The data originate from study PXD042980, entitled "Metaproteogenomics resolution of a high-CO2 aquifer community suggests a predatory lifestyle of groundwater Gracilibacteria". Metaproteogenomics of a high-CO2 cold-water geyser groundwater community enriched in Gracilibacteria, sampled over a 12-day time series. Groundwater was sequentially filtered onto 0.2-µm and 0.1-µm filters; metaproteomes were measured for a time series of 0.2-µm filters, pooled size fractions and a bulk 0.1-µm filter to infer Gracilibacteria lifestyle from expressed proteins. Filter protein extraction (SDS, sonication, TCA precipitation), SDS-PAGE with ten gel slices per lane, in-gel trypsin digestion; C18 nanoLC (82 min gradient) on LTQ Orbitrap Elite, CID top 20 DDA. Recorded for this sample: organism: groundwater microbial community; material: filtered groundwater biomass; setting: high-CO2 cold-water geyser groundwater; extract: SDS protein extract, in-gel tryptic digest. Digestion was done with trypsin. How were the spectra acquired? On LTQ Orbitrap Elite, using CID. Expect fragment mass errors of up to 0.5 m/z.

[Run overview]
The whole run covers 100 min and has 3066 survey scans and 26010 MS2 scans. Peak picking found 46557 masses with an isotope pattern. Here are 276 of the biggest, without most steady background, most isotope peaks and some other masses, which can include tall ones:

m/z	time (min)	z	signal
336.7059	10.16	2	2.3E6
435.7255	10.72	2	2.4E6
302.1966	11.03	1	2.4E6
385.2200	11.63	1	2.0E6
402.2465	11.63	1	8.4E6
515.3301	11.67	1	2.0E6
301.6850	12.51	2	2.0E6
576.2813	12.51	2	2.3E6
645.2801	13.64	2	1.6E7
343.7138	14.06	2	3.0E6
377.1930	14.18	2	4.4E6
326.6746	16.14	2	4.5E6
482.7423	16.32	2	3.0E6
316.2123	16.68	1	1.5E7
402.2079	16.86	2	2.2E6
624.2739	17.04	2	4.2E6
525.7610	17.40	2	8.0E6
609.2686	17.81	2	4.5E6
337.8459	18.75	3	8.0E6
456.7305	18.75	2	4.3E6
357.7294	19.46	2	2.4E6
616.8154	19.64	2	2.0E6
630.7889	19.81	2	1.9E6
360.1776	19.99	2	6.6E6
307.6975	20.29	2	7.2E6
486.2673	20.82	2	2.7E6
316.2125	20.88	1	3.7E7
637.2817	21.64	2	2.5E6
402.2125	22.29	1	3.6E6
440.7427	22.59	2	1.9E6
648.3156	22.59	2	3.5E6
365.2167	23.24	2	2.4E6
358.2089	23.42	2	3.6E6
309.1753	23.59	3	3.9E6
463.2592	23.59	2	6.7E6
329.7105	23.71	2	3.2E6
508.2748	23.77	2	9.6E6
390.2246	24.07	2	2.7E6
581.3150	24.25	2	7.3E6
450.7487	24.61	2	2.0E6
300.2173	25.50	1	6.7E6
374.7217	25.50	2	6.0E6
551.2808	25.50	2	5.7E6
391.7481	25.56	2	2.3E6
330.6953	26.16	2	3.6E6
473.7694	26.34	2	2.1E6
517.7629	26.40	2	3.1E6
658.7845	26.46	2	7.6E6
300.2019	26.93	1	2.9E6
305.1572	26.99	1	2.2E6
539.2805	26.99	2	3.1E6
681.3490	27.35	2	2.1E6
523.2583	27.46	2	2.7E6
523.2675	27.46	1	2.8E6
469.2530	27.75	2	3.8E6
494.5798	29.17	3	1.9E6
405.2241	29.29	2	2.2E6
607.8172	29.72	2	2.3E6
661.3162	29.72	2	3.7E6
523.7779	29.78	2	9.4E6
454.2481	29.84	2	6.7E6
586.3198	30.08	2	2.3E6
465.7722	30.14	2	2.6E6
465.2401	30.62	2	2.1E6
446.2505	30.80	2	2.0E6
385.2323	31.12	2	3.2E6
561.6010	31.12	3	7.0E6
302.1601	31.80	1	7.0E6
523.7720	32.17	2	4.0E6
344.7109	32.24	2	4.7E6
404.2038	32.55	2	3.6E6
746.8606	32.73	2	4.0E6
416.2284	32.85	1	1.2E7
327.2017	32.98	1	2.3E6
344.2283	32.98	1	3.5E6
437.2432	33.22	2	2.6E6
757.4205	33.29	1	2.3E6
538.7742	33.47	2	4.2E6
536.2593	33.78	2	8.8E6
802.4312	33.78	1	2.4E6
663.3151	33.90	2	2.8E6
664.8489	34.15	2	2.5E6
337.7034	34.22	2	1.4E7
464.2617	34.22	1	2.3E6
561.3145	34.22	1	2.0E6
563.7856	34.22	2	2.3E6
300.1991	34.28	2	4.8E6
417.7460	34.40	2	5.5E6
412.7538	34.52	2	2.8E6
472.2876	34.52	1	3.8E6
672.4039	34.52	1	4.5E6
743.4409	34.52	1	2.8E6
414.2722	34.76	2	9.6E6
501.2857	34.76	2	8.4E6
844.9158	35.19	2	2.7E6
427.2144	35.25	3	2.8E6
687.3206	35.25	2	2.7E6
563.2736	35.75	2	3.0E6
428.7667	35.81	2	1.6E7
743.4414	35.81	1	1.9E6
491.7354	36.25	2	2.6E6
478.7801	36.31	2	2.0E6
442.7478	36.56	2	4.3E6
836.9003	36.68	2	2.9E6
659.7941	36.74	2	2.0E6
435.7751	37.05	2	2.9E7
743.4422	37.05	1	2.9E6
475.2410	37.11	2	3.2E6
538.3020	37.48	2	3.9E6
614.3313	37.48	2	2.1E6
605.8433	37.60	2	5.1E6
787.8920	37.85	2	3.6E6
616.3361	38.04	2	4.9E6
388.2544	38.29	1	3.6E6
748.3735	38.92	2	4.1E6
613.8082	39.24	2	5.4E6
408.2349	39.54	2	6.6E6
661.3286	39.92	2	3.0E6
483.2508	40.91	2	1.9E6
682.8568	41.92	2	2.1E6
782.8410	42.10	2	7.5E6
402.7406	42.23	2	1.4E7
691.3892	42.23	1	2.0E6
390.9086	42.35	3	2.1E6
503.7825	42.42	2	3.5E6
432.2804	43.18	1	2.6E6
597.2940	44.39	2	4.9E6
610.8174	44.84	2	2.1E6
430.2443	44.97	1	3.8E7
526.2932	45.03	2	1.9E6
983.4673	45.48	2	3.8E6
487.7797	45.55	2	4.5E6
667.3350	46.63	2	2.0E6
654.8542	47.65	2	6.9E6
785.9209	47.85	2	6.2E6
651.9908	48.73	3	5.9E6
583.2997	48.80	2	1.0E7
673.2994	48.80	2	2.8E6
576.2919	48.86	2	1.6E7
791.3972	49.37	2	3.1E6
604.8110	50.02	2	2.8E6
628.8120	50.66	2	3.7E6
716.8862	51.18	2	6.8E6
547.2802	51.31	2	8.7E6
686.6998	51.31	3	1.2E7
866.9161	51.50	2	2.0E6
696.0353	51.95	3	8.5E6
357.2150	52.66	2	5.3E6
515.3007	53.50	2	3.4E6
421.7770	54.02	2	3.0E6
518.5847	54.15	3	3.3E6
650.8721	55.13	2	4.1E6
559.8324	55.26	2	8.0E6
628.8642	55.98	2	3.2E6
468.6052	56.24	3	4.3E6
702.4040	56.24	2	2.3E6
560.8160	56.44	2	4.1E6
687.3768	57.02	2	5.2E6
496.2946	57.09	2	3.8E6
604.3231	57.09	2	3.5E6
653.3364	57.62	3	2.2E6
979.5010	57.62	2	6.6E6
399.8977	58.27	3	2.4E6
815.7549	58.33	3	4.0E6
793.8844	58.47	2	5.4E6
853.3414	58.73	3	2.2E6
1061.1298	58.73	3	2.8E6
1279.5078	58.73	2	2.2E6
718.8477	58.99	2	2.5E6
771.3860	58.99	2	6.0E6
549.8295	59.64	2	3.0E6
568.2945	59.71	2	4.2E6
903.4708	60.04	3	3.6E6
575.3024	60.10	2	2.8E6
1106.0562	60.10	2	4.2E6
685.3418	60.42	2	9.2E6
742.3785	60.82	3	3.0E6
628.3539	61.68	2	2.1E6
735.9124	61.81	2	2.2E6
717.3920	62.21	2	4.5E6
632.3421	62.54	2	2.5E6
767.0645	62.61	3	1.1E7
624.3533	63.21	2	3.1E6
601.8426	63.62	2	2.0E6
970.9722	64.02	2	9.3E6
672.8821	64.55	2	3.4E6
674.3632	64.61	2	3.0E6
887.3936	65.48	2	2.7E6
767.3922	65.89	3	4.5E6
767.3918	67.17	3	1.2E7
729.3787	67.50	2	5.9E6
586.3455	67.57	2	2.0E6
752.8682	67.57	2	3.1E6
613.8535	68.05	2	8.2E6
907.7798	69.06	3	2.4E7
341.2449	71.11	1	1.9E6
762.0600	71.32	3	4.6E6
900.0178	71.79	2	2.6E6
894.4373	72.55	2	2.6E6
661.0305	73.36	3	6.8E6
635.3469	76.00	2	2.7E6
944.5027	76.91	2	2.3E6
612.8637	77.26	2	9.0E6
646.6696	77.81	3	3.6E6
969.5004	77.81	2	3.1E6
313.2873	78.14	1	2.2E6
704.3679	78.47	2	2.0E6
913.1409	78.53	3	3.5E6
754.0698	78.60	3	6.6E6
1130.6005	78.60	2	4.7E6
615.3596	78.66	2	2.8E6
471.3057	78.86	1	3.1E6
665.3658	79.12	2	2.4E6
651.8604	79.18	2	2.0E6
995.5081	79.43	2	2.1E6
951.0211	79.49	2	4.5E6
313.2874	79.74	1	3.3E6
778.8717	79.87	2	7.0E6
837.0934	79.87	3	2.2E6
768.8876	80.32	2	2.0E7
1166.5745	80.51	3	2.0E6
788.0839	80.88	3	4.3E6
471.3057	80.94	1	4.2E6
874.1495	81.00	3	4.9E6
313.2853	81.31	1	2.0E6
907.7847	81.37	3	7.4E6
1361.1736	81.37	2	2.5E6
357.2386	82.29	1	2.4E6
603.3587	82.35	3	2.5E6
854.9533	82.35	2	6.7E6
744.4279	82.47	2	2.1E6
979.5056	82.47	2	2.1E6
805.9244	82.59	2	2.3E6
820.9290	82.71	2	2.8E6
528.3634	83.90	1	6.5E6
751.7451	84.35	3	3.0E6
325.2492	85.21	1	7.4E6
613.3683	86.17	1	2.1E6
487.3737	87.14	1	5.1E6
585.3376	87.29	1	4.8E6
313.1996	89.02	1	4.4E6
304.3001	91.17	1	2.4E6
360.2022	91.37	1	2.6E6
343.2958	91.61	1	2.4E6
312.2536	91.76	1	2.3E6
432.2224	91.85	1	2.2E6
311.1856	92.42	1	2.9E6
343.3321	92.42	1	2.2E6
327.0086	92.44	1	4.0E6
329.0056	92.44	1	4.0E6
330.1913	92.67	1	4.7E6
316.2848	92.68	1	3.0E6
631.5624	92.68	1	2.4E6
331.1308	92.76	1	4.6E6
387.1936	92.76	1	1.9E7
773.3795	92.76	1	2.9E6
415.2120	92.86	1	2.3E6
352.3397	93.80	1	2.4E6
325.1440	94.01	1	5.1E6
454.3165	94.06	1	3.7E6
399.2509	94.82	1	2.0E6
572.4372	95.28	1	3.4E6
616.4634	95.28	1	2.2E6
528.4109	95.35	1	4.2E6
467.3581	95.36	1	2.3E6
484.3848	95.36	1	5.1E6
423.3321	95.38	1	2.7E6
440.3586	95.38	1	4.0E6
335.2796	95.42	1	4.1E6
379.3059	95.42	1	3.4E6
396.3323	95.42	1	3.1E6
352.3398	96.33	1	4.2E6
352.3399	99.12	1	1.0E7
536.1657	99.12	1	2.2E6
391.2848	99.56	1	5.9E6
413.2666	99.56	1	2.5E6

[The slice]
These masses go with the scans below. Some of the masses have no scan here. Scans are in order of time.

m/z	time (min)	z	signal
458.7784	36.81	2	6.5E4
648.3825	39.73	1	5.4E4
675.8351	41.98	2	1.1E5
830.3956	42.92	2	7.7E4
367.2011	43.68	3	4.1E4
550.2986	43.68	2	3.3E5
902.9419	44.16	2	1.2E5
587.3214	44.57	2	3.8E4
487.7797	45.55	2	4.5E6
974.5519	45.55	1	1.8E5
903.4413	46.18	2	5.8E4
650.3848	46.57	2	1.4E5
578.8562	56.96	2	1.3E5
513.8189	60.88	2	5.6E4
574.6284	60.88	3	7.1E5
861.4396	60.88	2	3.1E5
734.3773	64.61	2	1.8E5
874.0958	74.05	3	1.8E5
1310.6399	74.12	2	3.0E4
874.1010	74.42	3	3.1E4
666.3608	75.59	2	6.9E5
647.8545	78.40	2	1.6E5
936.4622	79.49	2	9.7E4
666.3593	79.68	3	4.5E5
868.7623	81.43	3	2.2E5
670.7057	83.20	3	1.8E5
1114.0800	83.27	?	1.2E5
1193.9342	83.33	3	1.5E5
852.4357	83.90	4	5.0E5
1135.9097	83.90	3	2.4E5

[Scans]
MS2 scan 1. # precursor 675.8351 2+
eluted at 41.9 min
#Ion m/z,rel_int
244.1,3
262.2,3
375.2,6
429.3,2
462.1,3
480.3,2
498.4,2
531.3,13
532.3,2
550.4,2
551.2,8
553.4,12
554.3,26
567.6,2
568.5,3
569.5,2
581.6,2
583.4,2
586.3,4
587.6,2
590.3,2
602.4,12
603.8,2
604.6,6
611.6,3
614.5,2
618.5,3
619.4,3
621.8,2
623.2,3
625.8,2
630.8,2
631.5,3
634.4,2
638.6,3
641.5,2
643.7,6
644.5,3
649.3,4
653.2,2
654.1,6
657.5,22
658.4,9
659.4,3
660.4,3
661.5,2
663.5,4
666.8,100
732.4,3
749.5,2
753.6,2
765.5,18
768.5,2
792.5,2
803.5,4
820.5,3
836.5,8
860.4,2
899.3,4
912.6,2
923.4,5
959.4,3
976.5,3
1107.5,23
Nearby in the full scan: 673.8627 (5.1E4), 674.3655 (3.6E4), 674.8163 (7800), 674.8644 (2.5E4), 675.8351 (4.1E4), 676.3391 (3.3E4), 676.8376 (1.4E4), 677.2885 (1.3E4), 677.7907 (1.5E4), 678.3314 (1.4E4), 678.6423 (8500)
Suggested sequence: QDPSSAYAGVISR
Certainty: firm, 99%
Annotation: y(2) at 262.2, y(3) at 375.2, y(5) at 531.3, y(6) at 602.4, y(7) at 765.5, y(8) at 836.5, y(9) at 923.4, y(11) at 1107.5, y(11)^2+ at 554.3, b(6) at 586.3, b(7) at 749.5, b(8) at 820.5, b(10) at 976.5, b(7)-17 at 732.4, b(8)-17 at 803.5, b(9)-17 at 860.4, b(10)-17 at 959.4, precursor-18^2+ at 666.8, y(5) iso1 at 532.3

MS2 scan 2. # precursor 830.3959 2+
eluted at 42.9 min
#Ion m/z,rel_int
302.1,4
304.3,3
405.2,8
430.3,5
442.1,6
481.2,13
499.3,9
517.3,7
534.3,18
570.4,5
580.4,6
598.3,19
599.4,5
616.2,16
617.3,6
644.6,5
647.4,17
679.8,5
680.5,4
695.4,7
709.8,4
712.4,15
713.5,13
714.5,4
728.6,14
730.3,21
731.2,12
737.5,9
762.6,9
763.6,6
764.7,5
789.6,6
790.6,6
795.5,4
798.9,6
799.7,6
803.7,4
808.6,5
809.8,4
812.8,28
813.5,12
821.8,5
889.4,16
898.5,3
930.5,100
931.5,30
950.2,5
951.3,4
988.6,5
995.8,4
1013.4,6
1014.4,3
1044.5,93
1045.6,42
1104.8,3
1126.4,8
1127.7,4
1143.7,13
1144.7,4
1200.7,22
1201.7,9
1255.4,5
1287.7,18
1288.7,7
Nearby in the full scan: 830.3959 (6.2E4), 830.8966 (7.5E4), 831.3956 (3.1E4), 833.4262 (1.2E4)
Suggested sequence: SVDASGVNPEDIATER
Certainty: firm, 99%
Annotation: y(2) at 304.3, y(3) at 405.2, y(8) at 930.5, y(9) at 1044.5, y(10) at 1143.7, y(11) at 1200.7, y(12) at 1287.7, y(14)^2+ at 737.5, b(3) at 302.1, b(6) at 517.3, b(7) at 616.2, b(8) at 730.3, y(14)-18^2+ at 728.6, b(5)-18 at 442.1, b(6)-18 at 499.3, b(7)-18 at 598.3, b(8)-18 at 712.4, b(7)-18 iso1 at 599.4, b(7) iso1 at 617.3, b(8) iso1 at 731.2, y(8) iso1 at 931.5, y(9) iso1 at 1045.6, y(10) iso1 at 1144.7, y(11) iso1 at 1201.7, y(12) iso1 at 1288.7

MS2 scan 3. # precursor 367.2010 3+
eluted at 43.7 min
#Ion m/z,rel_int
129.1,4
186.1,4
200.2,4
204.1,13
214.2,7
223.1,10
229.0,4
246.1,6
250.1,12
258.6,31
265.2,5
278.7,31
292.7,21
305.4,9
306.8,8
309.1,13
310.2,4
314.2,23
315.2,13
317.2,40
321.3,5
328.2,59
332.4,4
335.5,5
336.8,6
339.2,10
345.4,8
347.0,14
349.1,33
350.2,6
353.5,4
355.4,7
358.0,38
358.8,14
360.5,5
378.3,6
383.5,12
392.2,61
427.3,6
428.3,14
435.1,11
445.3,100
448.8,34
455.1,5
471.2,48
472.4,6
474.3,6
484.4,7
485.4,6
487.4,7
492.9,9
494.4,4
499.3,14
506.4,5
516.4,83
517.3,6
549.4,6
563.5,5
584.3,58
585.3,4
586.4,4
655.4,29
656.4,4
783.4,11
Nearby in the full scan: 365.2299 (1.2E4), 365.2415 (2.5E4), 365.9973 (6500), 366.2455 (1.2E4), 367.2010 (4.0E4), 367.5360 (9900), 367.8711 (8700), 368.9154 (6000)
Suggested sequence: QQDVLAQAAR
Certainty: firm, 99%
Annotation: y(2) at 246.1, y(3) at 317.2, y(4) at 445.3, y(4)^2+ at 223.1, y(5) at 516.4, y(5)^2+ at 258.6, b(4) at 471.2, b(5) at 584.3, b(5)^2+ at 292.7, b(6) at 655.4, b(6)^2+ at 328.2, b(7) at 783.4, b(7)^2+ at 392.2, y(5)-17 at 499.3, b(4) iso1 at 472.4, y(5) iso1 at 517.3, b(5) iso1 at 585.3, b(6) iso1 at 656.4

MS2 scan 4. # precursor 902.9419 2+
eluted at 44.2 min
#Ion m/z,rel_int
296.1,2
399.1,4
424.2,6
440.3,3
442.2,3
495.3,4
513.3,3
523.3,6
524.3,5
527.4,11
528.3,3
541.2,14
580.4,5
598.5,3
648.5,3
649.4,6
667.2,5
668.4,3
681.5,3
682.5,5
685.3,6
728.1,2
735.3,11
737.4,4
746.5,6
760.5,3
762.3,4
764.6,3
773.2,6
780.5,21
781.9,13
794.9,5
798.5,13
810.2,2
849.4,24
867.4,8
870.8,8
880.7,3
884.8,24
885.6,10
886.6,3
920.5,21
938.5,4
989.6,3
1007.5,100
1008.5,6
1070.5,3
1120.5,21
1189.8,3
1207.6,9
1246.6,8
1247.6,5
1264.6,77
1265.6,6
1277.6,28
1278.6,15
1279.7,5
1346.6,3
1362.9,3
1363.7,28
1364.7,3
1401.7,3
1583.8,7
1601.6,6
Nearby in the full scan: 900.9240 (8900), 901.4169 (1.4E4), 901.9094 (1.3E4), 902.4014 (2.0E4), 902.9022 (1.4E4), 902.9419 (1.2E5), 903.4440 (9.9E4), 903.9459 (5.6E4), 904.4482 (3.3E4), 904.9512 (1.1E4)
Suggested sequence: EIAQVGSISANSDESIGK
Certainty: good, 90%
Annotation: y(7) at 735.3, y(8) at 849.4, y(9) at 920.5, y(10) at 1007.5, y(11) at 1120.5, y(12) at 1207.6, y(13) at 1264.6, y(14) at 1363.7, y(14)^2+ at 682.5, y(15)^2+ at 746.5, y(16)^2+ at 781.9, b(4) at 442.2, b(5) at 541.2, b(7) at 685.3, b(8) at 798.5, b(11) at 1070.5, b(14) at 1401.7, b(16) at 1601.6, y(10)-18 at 989.6, y(13)-18 at 1246.6, y(14)-17 at 1346.6, b(3)-18 at 296.1, b(4)-18 at 424.2, b(5)-18 at 523.3, b(6)-18 at 580.4, b(7)-18 at 667.2, b(8)-18 at 780.5, b(9)-18 at 867.4, b(10)-18 at 938.5, b(16)-18 at 1583.8, a(5) at 513.3, y(10) iso1 at 1008.5, y(13) iso1 at 1265.6, y(14) iso1 at 1364.7

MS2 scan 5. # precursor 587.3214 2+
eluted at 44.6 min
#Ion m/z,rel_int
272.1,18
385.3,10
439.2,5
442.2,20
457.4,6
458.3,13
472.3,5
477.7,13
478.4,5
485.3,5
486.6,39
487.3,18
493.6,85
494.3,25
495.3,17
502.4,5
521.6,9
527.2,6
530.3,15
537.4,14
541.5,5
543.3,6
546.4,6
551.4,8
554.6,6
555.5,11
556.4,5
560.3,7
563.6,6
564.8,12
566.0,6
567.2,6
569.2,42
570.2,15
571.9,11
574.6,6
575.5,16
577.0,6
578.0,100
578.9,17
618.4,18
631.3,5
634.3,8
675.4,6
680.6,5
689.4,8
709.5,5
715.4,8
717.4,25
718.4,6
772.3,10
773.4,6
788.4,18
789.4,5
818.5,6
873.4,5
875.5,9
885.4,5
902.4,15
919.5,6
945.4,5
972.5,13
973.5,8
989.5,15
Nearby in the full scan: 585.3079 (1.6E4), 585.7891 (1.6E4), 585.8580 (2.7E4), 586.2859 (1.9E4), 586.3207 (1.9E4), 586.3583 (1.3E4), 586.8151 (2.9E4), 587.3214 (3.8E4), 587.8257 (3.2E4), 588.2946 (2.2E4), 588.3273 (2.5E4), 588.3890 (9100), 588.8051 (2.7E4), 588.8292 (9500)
Suggested sequence: LANSAQFGLPR
Certainty: firm, 99%
Annotation: y(2) at 272.1, y(3) at 385.3, y(4) at 442.2, y(6) at 717.4, y(7) at 788.4, y(8) at 875.5, y(9) at 989.5, b(9) at 902.4, y(9)-17 at 972.5, b(5)-18 at 439.2, b(8)-17 at 772.3, b(9)-17 at 885.4, precursor-18^2+ at 578.0, y(6) iso1 at 718.4, b(8)-17 iso1 at 773.4, y(9)-17 iso1 at 973.5

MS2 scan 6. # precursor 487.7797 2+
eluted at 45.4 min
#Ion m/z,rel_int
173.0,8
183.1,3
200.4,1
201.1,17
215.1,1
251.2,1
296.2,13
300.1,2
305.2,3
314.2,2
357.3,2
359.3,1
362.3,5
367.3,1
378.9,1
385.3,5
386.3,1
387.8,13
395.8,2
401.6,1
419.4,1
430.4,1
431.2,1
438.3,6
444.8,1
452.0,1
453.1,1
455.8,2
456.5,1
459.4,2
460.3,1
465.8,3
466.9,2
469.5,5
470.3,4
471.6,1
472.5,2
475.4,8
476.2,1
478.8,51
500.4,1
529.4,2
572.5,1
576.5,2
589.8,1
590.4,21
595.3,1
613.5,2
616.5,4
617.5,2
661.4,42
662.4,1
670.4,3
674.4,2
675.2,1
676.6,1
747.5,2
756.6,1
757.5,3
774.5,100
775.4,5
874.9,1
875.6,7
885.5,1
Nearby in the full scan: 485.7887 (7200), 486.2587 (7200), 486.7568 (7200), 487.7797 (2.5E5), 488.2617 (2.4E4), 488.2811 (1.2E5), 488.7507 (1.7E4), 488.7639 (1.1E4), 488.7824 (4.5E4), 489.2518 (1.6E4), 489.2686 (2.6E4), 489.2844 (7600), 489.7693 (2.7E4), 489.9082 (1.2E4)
Suggested sequence: VTLADLGSAK
Certainty: firm, 99%
Annotation: y(3) at 305.2, y(4) at 362.3, y(5) at 475.4, y(6) at 590.4, y(7) at 661.4, y(8) at 774.5, y(8)^2+ at 387.8, y(9) at 875.6, y(9)^2+ at 438.3, b(2) at 201.1, b(4) at 385.3, b(6) at 613.5, b(7) at 670.4, b(2)-18 at 183.1, b(3)-18 at 296.2, a(2) at 173.0, a(4) at 357.3, precursor-18^2+ at 478.8, b(4) iso1 at 386.3, y(5) iso1 at 476.2, y(7) iso1 at 662.4, y(8) iso1 at 775.4

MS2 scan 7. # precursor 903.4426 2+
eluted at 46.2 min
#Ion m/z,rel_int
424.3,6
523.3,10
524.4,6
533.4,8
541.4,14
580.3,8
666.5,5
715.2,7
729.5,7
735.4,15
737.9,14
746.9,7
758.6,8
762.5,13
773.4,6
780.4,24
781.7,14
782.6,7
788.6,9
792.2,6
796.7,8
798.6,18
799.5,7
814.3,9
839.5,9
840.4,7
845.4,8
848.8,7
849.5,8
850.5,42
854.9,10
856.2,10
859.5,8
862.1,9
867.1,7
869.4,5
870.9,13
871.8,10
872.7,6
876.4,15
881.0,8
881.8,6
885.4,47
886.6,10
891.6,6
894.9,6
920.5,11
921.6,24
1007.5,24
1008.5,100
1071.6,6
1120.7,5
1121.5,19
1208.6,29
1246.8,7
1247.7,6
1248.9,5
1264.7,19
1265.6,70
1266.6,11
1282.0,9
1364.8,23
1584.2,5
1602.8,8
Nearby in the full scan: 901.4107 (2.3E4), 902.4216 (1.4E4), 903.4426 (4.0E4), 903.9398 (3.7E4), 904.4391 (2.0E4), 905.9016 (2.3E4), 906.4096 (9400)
Against scan 4, this peptide measures about 1.00 Da heavier. The peaks in common include that scan's b(5), b(8), y(7) and y(15)^2+.
Suggested sequence: EIAQVGSISAN[Deamidated]SDESIGK
Certainty: firm, 98%
Annotation: y(5) at 533.4, y(7) at 735.4, y(8) at 850.5, y(9) at 921.6, y(10) at 1008.5, y(11) at 1121.5, y(12) at 1208.6, y(13) at 1265.6, y(14) at 1364.8, y(15)^2+ at 746.9, b(5) at 541.4, b(8) at 798.6, b(9) at 885.4, b(11) at 1071.6, b(16) at 1602.8, y(15)-18^2+ at 737.9, b(4)-18 at 424.3, b(5)-18 at 523.3, b(6)-18 at 580.3, b(8)-18 at 780.4, b(8) iso1 at 799.5, b(9) iso1 at 886.6, y(13) iso1 at 1266.6

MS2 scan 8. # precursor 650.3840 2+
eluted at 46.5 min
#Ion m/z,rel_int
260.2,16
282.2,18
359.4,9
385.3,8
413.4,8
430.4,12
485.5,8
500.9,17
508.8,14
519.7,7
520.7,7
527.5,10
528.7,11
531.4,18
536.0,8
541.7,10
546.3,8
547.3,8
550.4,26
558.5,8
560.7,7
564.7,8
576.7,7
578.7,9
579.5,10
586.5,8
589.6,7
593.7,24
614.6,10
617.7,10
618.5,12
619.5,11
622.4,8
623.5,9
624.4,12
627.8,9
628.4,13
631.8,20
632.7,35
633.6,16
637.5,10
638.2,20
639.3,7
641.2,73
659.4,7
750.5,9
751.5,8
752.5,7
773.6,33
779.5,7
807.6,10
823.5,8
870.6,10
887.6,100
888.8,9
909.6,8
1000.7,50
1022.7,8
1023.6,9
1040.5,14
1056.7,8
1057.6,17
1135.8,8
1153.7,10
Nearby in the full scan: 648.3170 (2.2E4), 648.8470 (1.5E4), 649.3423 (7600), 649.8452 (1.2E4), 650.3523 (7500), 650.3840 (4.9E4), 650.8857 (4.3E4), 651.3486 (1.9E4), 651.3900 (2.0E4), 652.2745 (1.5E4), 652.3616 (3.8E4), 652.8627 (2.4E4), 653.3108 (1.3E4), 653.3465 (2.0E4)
Suggested sequence: LSVINNQTAVLK
Certainty: firm, 99%
Annotation: y(2) at 260.2, y(3) at 359.4, y(4) at 430.4, y(5) at 531.4, y(6) at 659.4, y(7) at 773.6, y(8) at 887.6, y(9) at 1000.7, y(9)^2+ at 500.9, y(10)^2+ at 550.4, b(5) at 527.5, b(8) at 870.6, b(10) at 1040.5, b(11) at 1153.7, b(3)-18 at 282.2, b(6)-17 at 624.4, b(10)-18 at 1022.7, b(10)-17 at 1023.6, b(11)-18 at 1135.8, a(4) at 385.3, precursor-18^2+ at 641.2, y(8) iso1 at 888.8

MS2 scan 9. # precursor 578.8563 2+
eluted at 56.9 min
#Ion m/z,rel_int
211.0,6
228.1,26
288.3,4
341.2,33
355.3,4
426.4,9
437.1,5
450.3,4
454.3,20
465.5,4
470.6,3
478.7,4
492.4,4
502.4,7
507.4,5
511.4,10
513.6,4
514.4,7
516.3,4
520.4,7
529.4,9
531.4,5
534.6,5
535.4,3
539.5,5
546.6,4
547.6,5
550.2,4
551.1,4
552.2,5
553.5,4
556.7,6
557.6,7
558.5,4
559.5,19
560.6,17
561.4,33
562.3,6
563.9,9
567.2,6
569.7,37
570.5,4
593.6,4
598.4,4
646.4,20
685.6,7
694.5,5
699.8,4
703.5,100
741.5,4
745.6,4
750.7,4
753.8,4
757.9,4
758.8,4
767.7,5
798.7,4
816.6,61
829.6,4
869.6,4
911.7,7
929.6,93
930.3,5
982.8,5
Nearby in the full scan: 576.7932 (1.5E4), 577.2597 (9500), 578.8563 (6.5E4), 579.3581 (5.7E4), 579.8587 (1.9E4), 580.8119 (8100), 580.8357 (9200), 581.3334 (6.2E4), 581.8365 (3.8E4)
Suggested sequence: VQLLGSGTILR
Certainty: firm, 99%
Annotation: y(2) at 288.3, y(4) at 502.4, y(5) at 559.5, y(6) at 646.4, y(7) at 703.5, y(8) at 816.6, y(9) at 929.6, y(10)^2+ at 529.4, b(2) at 228.1, b(3) at 341.2, b(4) at 454.3, b(5) at 511.4, b(6) at 598.4, b(9) at 869.6, b(10) at 982.8, y(9)-18 at 911.7, a(4) at 426.4, precursor-18^2+ at 569.7

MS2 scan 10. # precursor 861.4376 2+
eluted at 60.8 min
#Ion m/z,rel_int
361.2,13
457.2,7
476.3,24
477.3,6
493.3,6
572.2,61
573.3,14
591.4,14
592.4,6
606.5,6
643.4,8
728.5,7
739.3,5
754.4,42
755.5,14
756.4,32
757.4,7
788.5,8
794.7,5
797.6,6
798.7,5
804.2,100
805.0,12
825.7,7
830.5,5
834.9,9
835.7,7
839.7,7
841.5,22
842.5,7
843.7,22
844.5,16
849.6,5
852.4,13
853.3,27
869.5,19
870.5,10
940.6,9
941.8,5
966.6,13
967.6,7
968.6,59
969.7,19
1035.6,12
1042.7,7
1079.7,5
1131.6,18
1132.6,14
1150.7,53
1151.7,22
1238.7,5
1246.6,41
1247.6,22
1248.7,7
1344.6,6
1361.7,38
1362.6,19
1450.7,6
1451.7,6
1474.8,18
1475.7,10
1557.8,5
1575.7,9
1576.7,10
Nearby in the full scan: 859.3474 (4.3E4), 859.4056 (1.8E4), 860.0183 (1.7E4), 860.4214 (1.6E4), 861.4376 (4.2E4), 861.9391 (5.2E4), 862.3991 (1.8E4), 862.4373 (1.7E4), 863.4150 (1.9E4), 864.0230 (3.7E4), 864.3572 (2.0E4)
Suggested sequence: DRGQDALIVYDDLTK
Certainty: firm, 99%
Annotation: y(3) at 361.2, y(4) at 476.3, y(5) at 591.4, y(6) at 754.4, y(8) at 966.6, y(9) at 1079.7, y(10) at 1150.7, y(13) at 1450.7, y(14)^2+ at 804.2, b(4) at 457.2, b(5) at 572.2, b(6) at 643.4, b(7) at 756.4, b(8) at 869.5, b(9) at 968.6, b(10) at 1131.6, b(11) at 1246.6, b(12) at 1361.7, b(13) at 1474.8, b(14) at 1575.7, b(14)^2+ at 788.5, b(7)-17 at 739.3, b(12)-17 at 1344.6, b(14)-18 at 1557.8, a(7) at 728.5, a(8) at 841.5, a(9) at 940.6, y(4) iso1 at 477.3, y(5) iso1 at 592.4, y(6) iso1 at 755.5, b(7) iso1 at 757.4, b(8) iso1 at 870.5, y(8) iso1 at 967.6, b(9) iso1 at 969.7, y(10) iso1 at 1151.7, b(11) iso1 at 1247.6, b(12) iso1 at 1362.6, y(13) iso1 at 1451.7, b(13) iso1 at 1475.7, b(14) iso1 at 1576.7

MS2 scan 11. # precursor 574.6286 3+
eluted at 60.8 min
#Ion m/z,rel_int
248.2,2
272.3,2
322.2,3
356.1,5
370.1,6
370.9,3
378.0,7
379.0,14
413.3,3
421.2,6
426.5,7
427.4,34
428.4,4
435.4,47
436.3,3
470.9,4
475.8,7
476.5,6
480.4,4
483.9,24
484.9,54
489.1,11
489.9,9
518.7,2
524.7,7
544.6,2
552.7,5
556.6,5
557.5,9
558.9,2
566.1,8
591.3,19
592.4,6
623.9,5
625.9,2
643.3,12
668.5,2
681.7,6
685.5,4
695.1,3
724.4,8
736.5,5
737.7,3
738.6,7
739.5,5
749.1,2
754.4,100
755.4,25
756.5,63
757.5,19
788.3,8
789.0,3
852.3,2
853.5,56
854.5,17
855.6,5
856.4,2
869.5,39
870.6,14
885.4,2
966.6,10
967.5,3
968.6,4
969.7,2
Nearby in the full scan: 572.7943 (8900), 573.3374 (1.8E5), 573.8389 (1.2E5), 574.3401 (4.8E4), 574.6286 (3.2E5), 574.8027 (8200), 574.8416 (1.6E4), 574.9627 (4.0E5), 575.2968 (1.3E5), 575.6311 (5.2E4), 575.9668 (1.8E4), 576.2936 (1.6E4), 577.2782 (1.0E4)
Same neutral mass as scan 10, at another charge and at about the same time. The peaks in common include that scan's b(6), b(7), b(8), b(9), y(5), y(6) and y(8).
Suggested sequence: DRGQDALIVYDDLTK
Certainty: firm, 99%
Annotation: y(2) at 248.2, y(5) at 591.3, y(6) at 754.4, y(7) at 853.5, y(7)^2+ at 427.4, y(8) at 966.6, y(8)^2+ at 483.9, b(2) at 272.3, b(6) at 643.3, b(7) at 756.5, b(7)^2+ at 379.0, b(8) at 869.5, b(8)^2+ at 435.4, b(9) at 968.6, b(9)^2+ at 484.9, b(11)^2+ at 623.9, b(10)-18^2+ at 557.5, y(5) iso1 at 592.4, y(6) iso1 at 755.4, b(7) iso1 at 757.5, y(7) iso1 at 854.5, b(8) iso1 at 870.6, y(8) iso1 at 967.5, b(9) iso1 at 969.7

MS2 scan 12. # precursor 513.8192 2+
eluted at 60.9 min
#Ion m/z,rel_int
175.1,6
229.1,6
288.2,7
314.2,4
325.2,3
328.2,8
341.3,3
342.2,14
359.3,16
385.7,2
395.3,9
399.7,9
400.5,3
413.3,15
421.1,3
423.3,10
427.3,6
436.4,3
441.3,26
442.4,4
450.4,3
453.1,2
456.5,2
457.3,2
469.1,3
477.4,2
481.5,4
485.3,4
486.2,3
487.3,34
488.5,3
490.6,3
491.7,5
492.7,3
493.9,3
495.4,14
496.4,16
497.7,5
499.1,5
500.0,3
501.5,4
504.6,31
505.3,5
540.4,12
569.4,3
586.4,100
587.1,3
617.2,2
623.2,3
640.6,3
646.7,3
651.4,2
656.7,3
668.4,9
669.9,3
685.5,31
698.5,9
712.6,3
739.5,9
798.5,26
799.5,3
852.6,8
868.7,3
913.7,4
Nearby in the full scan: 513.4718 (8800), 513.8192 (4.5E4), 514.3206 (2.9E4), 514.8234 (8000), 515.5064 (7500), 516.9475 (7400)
Suggested sequence: LDLVVQALR
Certainty: firm, 99%
Annotation: y(1) at 175.1, y(2) at 288.2, y(3) at 359.3, y(4) at 487.3, y(5) at 586.4, y(6) at 685.5, y(7) at 798.5, y(7)^2+ at 399.7, b(2) at 229.1, b(3) at 342.2, b(4) at 441.3, b(5) at 540.4, b(6) at 668.4, b(7) at 739.5, b(8) at 852.6, y(3)-18 at 341.3, y(5)-17 at 569.4, b(4)-18 at 423.3, b(6)-17 at 651.4, a(3) at 314.2, a(4) at 413.3, precursor-18^2+ at 504.6, b(4) iso1 at 442.4, y(4) iso1 at 488.5, y(7) iso1 at 799.5

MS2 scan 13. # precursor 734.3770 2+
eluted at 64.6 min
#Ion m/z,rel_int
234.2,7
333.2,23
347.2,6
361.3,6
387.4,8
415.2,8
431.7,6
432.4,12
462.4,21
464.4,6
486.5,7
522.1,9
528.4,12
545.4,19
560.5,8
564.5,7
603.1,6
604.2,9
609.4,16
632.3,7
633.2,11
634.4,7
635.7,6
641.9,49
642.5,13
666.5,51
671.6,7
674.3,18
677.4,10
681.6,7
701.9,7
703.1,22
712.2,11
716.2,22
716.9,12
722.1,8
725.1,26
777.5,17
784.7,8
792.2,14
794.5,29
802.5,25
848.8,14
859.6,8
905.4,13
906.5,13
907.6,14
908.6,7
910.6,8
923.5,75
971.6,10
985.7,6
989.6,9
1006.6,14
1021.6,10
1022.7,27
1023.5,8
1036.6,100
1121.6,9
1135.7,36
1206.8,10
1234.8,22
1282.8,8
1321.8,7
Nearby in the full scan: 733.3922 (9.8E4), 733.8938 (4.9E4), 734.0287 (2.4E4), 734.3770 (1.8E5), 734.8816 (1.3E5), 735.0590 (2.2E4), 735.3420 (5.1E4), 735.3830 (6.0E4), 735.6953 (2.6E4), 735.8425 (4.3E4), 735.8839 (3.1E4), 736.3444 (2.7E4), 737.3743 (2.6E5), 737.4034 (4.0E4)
Suggested sequence: NFISVIAGGFGSGGGK
Certainty: fair, 80%
Could also be: another sequence or form, speculative, 20%
Annotation: y(7) at 609.4, y(8) at 666.5, y(10) at 794.5, y(11) at 907.6, y(14) at 1206.8, y(14)^2+ at 604.2, y(15)^2+ at 677.4, b(8) at 802.5, b(9) at 859.6, b(15) at 1321.8, y(5)-18 at 387.4, y(10)-17 at 777.5, a(2) at 234.2, a(3) at 347.2, y(6) or b(4) at 462.4, b(10)-17 or y(12)-17 at 989.6, y(12) or b(10) at 1006.6, y(11) iso1 at 908.6

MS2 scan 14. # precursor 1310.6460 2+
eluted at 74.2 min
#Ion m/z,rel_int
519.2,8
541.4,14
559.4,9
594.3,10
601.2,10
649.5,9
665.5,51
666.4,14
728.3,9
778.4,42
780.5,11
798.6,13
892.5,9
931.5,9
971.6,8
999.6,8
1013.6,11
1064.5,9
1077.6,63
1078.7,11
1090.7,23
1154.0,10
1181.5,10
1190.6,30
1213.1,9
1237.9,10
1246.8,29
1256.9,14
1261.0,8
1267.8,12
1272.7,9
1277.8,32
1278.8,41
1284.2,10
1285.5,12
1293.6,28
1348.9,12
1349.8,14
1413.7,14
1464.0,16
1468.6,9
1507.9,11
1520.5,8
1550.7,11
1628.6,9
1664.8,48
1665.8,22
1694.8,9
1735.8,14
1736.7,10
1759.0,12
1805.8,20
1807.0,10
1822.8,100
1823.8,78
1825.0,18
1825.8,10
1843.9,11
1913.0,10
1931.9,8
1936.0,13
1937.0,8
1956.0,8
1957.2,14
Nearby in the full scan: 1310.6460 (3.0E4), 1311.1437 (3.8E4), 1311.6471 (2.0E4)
Suggested sequence: EIAQVGSISANSDASIGEIIANAM[Oxidation]DK
Certainty: good, 95%
Annotation: y(5) at 594.3, y(6) at 665.5, y(7) at 778.4, y(10) at 1077.6, y(11) at 1190.6, y(12) at 1277.8, y(13) at 1348.9, y(14) at 1464.0, y(15) at 1550.7, y(16) at 1664.8, y(17) at 1735.8, y(18) at 1822.8, y(19) at 1936.0, b(5) at 541.4, b(8) at 798.6, b(13) at 1272.7, b(20) at 1956.0, y(12)-17 at 1261.0, b(8)-18 at 780.5, b(15)-17 at 1413.7, y(6) iso1 at 666.4, y(10) iso1 at 1078.7, y(16) iso1 at 1665.8, y(17) iso1 at 1736.7, y(18) iso1 at 1823.8, y(19) iso1 at 1937.0

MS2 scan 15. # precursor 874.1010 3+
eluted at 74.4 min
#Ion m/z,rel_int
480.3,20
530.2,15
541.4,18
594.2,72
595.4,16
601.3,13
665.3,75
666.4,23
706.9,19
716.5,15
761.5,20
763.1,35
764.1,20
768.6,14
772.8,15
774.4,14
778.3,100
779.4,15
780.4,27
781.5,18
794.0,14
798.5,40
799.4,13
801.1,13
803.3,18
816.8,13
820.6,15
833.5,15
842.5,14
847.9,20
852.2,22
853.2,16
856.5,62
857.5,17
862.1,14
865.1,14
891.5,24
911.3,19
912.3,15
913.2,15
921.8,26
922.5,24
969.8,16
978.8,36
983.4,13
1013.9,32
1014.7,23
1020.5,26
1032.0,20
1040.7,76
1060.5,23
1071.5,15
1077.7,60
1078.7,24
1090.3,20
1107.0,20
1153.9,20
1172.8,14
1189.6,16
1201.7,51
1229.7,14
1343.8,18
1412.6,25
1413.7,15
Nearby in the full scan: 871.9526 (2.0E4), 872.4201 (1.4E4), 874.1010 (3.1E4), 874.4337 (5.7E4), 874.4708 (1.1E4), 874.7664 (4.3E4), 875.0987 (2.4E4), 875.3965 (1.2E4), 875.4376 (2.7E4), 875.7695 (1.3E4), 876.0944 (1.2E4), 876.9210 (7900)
Same neutral mass as scan 14, in a different charge state and at about the same time. The peaks in common include that scan's b(5), b(8), y(5), y(6), y(7) and y(10).
Suggested sequence: EIAQVGSISANSDASIGEIIANAM[Oxidation]DK
Certainty: firm, 99%
Annotation: y(4) at 480.3, y(5) at 594.2, y(6) at 665.3, y(7) at 778.3, y(8) at 891.5, y(9) at 1020.5, y(10) at 1077.7, y(21)^2+ at 1040.7, y(22)^2+ at 1090.3, y(24)^2+ at 1189.6, b(5) at 541.4, b(8) at 798.5, b(14) at 1343.8, b(17)^2+ at 801.1, b(20)^2+ at 978.8, b(21)^2+ at 1013.9, b(23)^2+ at 1107.0, y(10)-17 at 1060.5, b(15)-18 at 1412.6, b(15)-18^2+ at 706.9, b(18)-18^2+ at 856.5, y(5) iso1 at 595.4, y(6) iso1 at 666.4, y(7) iso1 at 779.4, b(8) iso1 at 799.4, y(10) iso1 at 1078.7, b(15)-18 iso1 at 1413.7

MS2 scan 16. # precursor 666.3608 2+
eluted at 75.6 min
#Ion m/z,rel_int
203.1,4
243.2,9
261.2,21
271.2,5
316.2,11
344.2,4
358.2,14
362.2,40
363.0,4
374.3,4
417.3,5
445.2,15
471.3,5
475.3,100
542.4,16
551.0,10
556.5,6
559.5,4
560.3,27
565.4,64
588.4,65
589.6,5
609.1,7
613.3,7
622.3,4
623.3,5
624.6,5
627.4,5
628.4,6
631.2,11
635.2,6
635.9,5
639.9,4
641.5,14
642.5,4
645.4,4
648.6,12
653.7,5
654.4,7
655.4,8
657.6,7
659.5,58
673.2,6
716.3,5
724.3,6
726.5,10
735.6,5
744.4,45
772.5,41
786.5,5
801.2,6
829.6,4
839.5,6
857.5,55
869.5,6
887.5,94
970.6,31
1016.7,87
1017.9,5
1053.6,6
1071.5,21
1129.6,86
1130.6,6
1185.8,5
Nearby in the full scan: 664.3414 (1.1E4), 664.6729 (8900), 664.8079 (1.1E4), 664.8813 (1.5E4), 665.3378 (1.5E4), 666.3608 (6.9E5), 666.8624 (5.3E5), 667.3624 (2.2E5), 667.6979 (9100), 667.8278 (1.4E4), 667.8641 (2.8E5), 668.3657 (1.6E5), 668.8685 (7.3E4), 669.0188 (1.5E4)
Suggested sequence: AMLEDLAILTGGK
Certainty: tentative, 45%
Could also be: AMLEDIAILTGGK, tentative, 45%
Annotation, assuming the first: y(3) at 261.2, y(4) at 362.2, y(5) at 475.3, y(6) at 588.4, y(7) at 659.5, y(8) at 772.5, y(9) at 887.5, y(10) at 1016.7, y(11) at 1129.6, y(11)^2+ at 565.4, y(12)^2+ at 631.2, b(2) at 203.1, b(3) at 316.2, b(4) at 445.2, b(5) at 560.3, b(7) at 744.4, b(8) at 857.5, b(9) at 970.6, b(10) at 1071.5, b(12) at 1185.8, y(3)-18 at 243.2, y(4)-18 at 344.2, y(9)-18 at 869.5, b(5)-18 at 542.4, b(6)-18 at 655.4, b(7)-18 at 726.5, b(8)-18 at 839.5, b(10)-18 at 1053.6, a(4) at 417.3, a(6) at 645.4, precursor-18^2+ at 657.6, y(6) iso1 at 589.6, y(10) iso1 at 1017.9, y(11) iso1 at 1130.6

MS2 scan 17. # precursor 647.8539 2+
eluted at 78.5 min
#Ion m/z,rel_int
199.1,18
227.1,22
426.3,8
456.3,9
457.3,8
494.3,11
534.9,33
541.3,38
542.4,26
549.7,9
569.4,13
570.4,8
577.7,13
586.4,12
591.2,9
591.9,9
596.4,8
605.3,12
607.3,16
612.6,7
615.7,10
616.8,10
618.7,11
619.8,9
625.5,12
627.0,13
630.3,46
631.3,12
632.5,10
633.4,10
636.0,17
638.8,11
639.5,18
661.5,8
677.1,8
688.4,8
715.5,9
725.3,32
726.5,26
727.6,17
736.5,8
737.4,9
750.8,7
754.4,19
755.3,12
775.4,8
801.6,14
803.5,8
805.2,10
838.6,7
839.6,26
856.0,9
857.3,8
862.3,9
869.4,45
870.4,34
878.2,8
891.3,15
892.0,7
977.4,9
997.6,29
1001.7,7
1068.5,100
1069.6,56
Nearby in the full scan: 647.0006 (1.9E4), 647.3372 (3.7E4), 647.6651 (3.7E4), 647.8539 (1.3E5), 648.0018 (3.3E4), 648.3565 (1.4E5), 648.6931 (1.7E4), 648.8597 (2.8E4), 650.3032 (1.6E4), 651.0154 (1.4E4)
Suggested sequence: LIAQDFIEAFK
Certainty: firm, 99%
Annotation: y(4) at 494.3, y(5) at 607.3, y(6) at 754.4, y(7) at 869.4, y(8) at 997.6, y(9) at 1068.5, y(9)^2+ at 534.9, b(2) at 227.1, b(4) at 426.3, b(5) at 541.3, b(6) at 688.4, b(9) at 1001.7, y(6)-17 at 737.4, a(2) at 199.1, precursor-18^2+ at 638.8, y(6) iso1 at 755.3, y(9) iso1 at 1069.6

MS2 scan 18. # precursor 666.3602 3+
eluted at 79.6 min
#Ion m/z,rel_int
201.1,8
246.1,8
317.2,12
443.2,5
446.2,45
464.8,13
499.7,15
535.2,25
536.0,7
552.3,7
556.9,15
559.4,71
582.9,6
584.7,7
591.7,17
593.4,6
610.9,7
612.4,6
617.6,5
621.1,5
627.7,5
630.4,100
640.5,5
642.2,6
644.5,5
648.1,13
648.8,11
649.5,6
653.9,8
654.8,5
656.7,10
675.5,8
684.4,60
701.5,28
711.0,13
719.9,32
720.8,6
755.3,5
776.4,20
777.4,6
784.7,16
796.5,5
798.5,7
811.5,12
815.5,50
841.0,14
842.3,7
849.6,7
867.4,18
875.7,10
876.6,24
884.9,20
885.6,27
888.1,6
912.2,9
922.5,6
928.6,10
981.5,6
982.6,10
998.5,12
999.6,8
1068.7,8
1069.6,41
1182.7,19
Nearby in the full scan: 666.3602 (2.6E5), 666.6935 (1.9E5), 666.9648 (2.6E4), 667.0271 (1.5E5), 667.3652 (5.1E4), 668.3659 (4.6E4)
Suggested sequence: DIAEQTNLLALNAAIEAAR
Certainty: fair, 80%
Could also be: EIADQTNLLALNAAIEAAR, speculative, 15%
Annotation, assuming the first: y(2) at 246.1, y(3) at 317.2, y(4) at 446.2, y(5) at 559.4, y(6) at 630.4, y(7) at 701.5, y(8) at 815.5, y(9) at 928.6, y(9)^2+ at 464.8, y(11)^2+ at 556.9, y(16)^2+ at 849.6, y(17)^2+ at 884.9, b(9) at 998.5, b(10) at 1069.6, b(11) at 1182.7, b(11)^2+ at 591.7, b(12)^2+ at 648.8, b(13)^2+ at 684.4, b(14)^2+ at 719.9, b(18)^2+ at 912.2, y(6)-18 at 612.4, y(8)-17 at 798.5, y(10)-17 at 982.6, b(7)-17 at 755.3, b(8)-18 at 867.4, b(11)-18^2+ at 582.9, b(13)-18^2+ at 675.5, b(14)-18^2+ at 711.0, a(2) at 201.1

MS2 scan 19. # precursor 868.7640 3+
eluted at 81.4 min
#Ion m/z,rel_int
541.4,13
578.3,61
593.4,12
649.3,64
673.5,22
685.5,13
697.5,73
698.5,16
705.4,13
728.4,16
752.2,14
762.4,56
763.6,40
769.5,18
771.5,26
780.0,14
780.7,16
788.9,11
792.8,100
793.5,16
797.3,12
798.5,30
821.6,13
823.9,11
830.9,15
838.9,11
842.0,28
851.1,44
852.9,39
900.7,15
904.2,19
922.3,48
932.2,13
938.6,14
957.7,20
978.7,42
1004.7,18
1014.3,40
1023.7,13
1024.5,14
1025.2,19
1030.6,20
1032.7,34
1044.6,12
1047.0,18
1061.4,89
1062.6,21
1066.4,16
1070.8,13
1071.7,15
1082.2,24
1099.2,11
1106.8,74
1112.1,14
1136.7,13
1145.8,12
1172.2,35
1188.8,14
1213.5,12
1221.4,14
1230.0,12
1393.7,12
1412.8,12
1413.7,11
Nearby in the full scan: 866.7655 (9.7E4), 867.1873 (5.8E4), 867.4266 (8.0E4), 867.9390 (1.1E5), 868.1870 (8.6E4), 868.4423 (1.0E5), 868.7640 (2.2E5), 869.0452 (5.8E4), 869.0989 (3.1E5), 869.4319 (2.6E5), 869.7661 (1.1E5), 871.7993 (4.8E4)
Compared with scan 14, the neutral mass is about 16.01 Da lighter. Recurring here: scan 14's b(5) and b(8). Shifted by that mass: that scan's y(5) to 578.3, y(6) to 649.3, y(7) to 762.4, y(10) to 1061.4.
Suggested sequence: EIAQVGSISANSDASIGEIIANAMDK
Certainty: good, 90%
Annotation: y(5) at 578.3, y(6) at 649.3, y(7) at 762.4, y(10) at 1061.4, y(18)^2+ at 904.2, y(21)^2+ at 1032.7, y(22)^2+ at 1082.2, b(5) at 541.4, b(7) at 685.5, b(8) at 798.5, b(19)^2+ at 922.3, b(20)^2+ at 978.7, b(21)^2+ at 1014.3, b(23)^2+ at 1106.8, b(24)^2+ at 1172.2, y(10) iso1 at 1062.6

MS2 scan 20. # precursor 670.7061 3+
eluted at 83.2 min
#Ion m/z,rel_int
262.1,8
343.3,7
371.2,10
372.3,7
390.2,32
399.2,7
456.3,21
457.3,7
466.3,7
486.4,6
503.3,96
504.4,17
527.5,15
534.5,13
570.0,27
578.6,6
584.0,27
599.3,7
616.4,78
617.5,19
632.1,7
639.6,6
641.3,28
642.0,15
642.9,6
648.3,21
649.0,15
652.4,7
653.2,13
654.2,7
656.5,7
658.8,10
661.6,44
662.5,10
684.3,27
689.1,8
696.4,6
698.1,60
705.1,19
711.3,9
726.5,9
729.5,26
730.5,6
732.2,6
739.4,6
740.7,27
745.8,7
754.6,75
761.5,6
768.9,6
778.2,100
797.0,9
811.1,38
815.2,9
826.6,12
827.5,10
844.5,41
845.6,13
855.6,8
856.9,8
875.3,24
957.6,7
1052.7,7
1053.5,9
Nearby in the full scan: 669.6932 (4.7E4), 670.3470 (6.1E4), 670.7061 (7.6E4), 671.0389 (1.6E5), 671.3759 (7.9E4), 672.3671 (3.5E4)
Suggested sequence: LKDVPWDQALDIILQSR
Certainty: firm, 99%
Annotation: y(2) at 262.1, y(3) at 390.2, y(4) at 503.3, y(5) at 616.4, y(6) at 729.5, y(7) at 844.5, y(8) at 957.6, y(13)^2+ at 778.2, b(4) at 456.3, b(6) at 739.4, b(9) at 1053.5, b(9)^2+ at 527.5, b(10)^2+ at 584.0, b(11)^2+ at 641.3, b(12)^2+ at 698.1, b(13)^2+ at 754.6, b(14)^2+ at 811.1, b(15)^2+ at 875.3, y(4)-17 at 486.4, y(5)-17 at 599.3, y(10)-18^2+ at 570.0, b(12)-18^2+ at 689.1, b(4) iso1 at 457.3, y(4) iso1 at 504.4, y(5) iso1 at 617.5, y(6) iso1 at 730.5, y(7) iso1 at 845.6

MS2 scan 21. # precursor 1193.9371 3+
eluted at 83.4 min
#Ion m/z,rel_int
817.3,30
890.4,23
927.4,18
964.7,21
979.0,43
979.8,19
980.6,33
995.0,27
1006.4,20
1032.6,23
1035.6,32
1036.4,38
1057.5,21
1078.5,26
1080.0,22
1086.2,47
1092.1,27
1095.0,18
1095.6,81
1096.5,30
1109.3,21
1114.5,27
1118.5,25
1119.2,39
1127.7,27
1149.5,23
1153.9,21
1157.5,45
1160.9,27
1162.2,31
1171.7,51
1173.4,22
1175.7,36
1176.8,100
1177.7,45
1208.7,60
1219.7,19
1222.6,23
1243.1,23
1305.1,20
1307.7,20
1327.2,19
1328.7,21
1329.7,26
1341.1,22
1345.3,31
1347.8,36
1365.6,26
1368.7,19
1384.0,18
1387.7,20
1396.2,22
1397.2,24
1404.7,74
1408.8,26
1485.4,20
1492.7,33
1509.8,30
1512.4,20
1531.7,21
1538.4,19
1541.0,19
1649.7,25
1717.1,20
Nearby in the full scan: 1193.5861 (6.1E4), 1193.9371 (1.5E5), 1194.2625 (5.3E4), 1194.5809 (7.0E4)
Suggested sequence: AGSGALTFGQPSSSGVPAEIAALTTVLDYNDAAGLEK at M+1
Certainty: good, 90%
Annotation: y(8) at 817.3, y(9) at 980.6, y(10) at 1095.6, y(11) at 1208.7, y(12) at 1307.7, y(13) at 1408.8, y(14) at 1509.8, y(27)^2+ at 1345.3, b(10) at 890.4, b(16) at 1404.7, b(22)^2+ at 979.0, b(23)^2+ at 1035.6, b(24)^2+ at 1086.2, b(27)^2+ at 1243.1, b(32)^2+ at 1531.7, y(10)-17 at 1078.5, b(12)-17 at 1057.5, b(16)-17 at 1387.7, b(25)-18^2+ at 1127.7, b(36)^2+ or y(35)-18^2+ at 1717.1, y(10) iso1 at 1096.5

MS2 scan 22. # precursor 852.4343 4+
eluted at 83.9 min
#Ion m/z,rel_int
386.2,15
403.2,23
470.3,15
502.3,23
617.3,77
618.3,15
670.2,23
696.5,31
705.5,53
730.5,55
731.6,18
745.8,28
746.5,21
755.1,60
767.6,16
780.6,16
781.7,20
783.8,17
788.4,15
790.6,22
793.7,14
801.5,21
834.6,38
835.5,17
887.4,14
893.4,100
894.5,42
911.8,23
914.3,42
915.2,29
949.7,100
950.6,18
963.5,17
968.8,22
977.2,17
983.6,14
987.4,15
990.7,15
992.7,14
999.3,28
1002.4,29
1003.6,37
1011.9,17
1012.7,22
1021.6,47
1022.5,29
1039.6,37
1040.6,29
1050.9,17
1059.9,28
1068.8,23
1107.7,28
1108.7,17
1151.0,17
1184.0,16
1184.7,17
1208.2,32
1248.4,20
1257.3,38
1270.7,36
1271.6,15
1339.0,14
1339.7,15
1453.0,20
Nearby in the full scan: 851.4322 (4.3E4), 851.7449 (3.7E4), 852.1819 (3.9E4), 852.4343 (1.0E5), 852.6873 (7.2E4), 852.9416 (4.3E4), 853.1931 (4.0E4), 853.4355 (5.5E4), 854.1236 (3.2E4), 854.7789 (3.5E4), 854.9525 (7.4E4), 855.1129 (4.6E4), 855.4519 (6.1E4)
Suggested sequence: EFAIVALHSAPSDAVAEIN[Deamidated]SLYDVYLDVQQK
Certainty: tentative, 55%
Could also be: EFAIVALHSAPSDAVAEINSLYDVYLDVQQK at M+1, speculative, 30%; another sequence or form, speculative, 15%
Annotation, assuming the first: y(3) at 403.2, y(4) at 502.3, y(5) at 617.3, y(6) at 730.5, y(7) at 893.4, y(8) at 992.7, y(9) at 1107.7, y(10) at 1270.7, y(13)^2+ at 793.7, y(15)^2+ at 914.3, y(21)^2+ at 1184.7, b(10) at 1039.6, b(13)^2+ at 670.2, b(14)^2+ at 705.5, b(15)^2+ at 755.1, b(16)^2+ at 790.6, b(18)^2+ at 911.8, b(20)^2+ at 1012.7, b(22)^2+ at 1151.0, b(23)^2+ at 1208.2, y(3)-17 at 386.2, y(17)-18^2+ at 990.7, b(10)-18 at 1021.6, b(16)-18^2+ at 781.7, b(20)-18^2+ at 1003.6, y(16)^2+ or y(26)^3+ at 949.7, y(5) iso1 at 618.3, y(6) iso1 at 731.6, y(7) iso1 at 894.5, b(10)-18 iso1 at 1022.5, b(10) iso1 at 1040.6, y(9) iso1 at 1108.7, y(10) iso1 at 1271.6

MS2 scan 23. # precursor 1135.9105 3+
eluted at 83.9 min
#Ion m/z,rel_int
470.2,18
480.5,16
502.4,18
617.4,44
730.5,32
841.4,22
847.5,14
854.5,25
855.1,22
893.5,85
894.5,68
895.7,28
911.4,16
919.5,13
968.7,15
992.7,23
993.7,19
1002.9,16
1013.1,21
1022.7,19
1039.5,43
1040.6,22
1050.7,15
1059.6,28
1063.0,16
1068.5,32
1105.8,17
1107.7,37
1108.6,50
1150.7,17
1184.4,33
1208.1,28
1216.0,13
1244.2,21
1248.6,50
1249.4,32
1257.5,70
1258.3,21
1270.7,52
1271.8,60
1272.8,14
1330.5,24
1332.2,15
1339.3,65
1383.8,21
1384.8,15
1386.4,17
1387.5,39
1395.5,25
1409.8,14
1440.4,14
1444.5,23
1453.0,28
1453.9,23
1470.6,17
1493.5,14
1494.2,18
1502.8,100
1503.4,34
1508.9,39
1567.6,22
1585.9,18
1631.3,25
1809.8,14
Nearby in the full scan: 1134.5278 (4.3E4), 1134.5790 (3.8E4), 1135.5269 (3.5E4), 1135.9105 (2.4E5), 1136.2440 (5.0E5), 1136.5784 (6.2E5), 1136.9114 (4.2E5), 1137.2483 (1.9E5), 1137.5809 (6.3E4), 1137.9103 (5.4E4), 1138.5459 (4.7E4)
Suggested sequence: EFAIVALHSAPSDAVAEINSLYDVYLDVQQK
Certainty: firm, 99%
Annotation: y(4) at 502.4, y(5) at 617.4, y(6) at 730.5, y(7) at 893.5, y(8) at 992.7, y(9) at 1107.7, y(10) at 1270.7, y(11) at 1383.8, y(21)^2+ at 1184.4, b(10) at 1039.5, b(14) at 1409.8, b(15) at 1508.9, b(17)^2+ at 855.1, b(18)^2+ at 911.4, b(21)^2+ at 1068.5, b(23)^2+ at 1208.1, b(24)^2+ at 1257.5, b(26)^2+ at 1395.5, b(27)^2+ at 1453.0, b(21)-18^2+ at 1059.6, b(26)-18^2+ at 1386.4, b(28)-18^2+ at 1493.5, b(19)^2+ or b(9) at 968.7, y(8) iso1 at 993.7, b(10) iso1 at 1040.6, y(11) iso1 at 1384.8

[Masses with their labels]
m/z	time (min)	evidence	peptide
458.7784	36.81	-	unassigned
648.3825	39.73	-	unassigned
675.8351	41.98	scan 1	QDPSSAYAGVISR
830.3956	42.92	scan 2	SVDASGVNPEDIATER
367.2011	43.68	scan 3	QQDVLAQAAR
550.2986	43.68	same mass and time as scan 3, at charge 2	QQDVLAQAAR
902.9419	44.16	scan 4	EIAQVGSISANSDESIGK
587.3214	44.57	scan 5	LANSAQFGLPR
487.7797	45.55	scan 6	VTLADLGSAK
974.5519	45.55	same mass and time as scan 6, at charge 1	VTLADLGSAK
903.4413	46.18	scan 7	EIAQVGSISAN[Deamidated]SDESIGK
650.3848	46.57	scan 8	LSVINNQTAVLK
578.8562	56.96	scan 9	VQLLGSGTILR
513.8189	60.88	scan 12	LDLVVQALR
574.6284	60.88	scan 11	DRGQDALIVYDDLTK
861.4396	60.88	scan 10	DRGQDALIVYDDLTK
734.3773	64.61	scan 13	NFISVIAGGFGSGGGK (uncertain)
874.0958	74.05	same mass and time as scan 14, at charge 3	EIAQVGSISANSDASIGEIIANAM[Oxidation]DK
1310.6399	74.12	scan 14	EIAQVGSISANSDASIGEIIANAM[Oxidation]DK
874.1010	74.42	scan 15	EIAQVGSISANSDASIGEIIANAM[Oxidation]DK
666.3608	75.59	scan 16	AMLEDLAILTGGK (I or L uncertain)
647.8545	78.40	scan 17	LIAQDFIEAFK
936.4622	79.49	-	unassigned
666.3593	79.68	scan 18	DIAEQTNLLALNAAIEAAR (uncertain)
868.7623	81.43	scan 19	EIAQVGSISANSDASIGEIIANAMDK
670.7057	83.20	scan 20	LKDVPWDQALDIILQSR
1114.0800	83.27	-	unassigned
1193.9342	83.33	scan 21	AGSGALTFGQPSSSGVPAEIAALTTVLDYNDAAGLEK at M+1
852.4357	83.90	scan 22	EFAIVALHSAPSDAVAEIN[Deamidated]SLYDVYLDVQQK (uncertain)
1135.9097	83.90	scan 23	EFAIVALHSAPSDAVAEINSLYDVYLDVQQK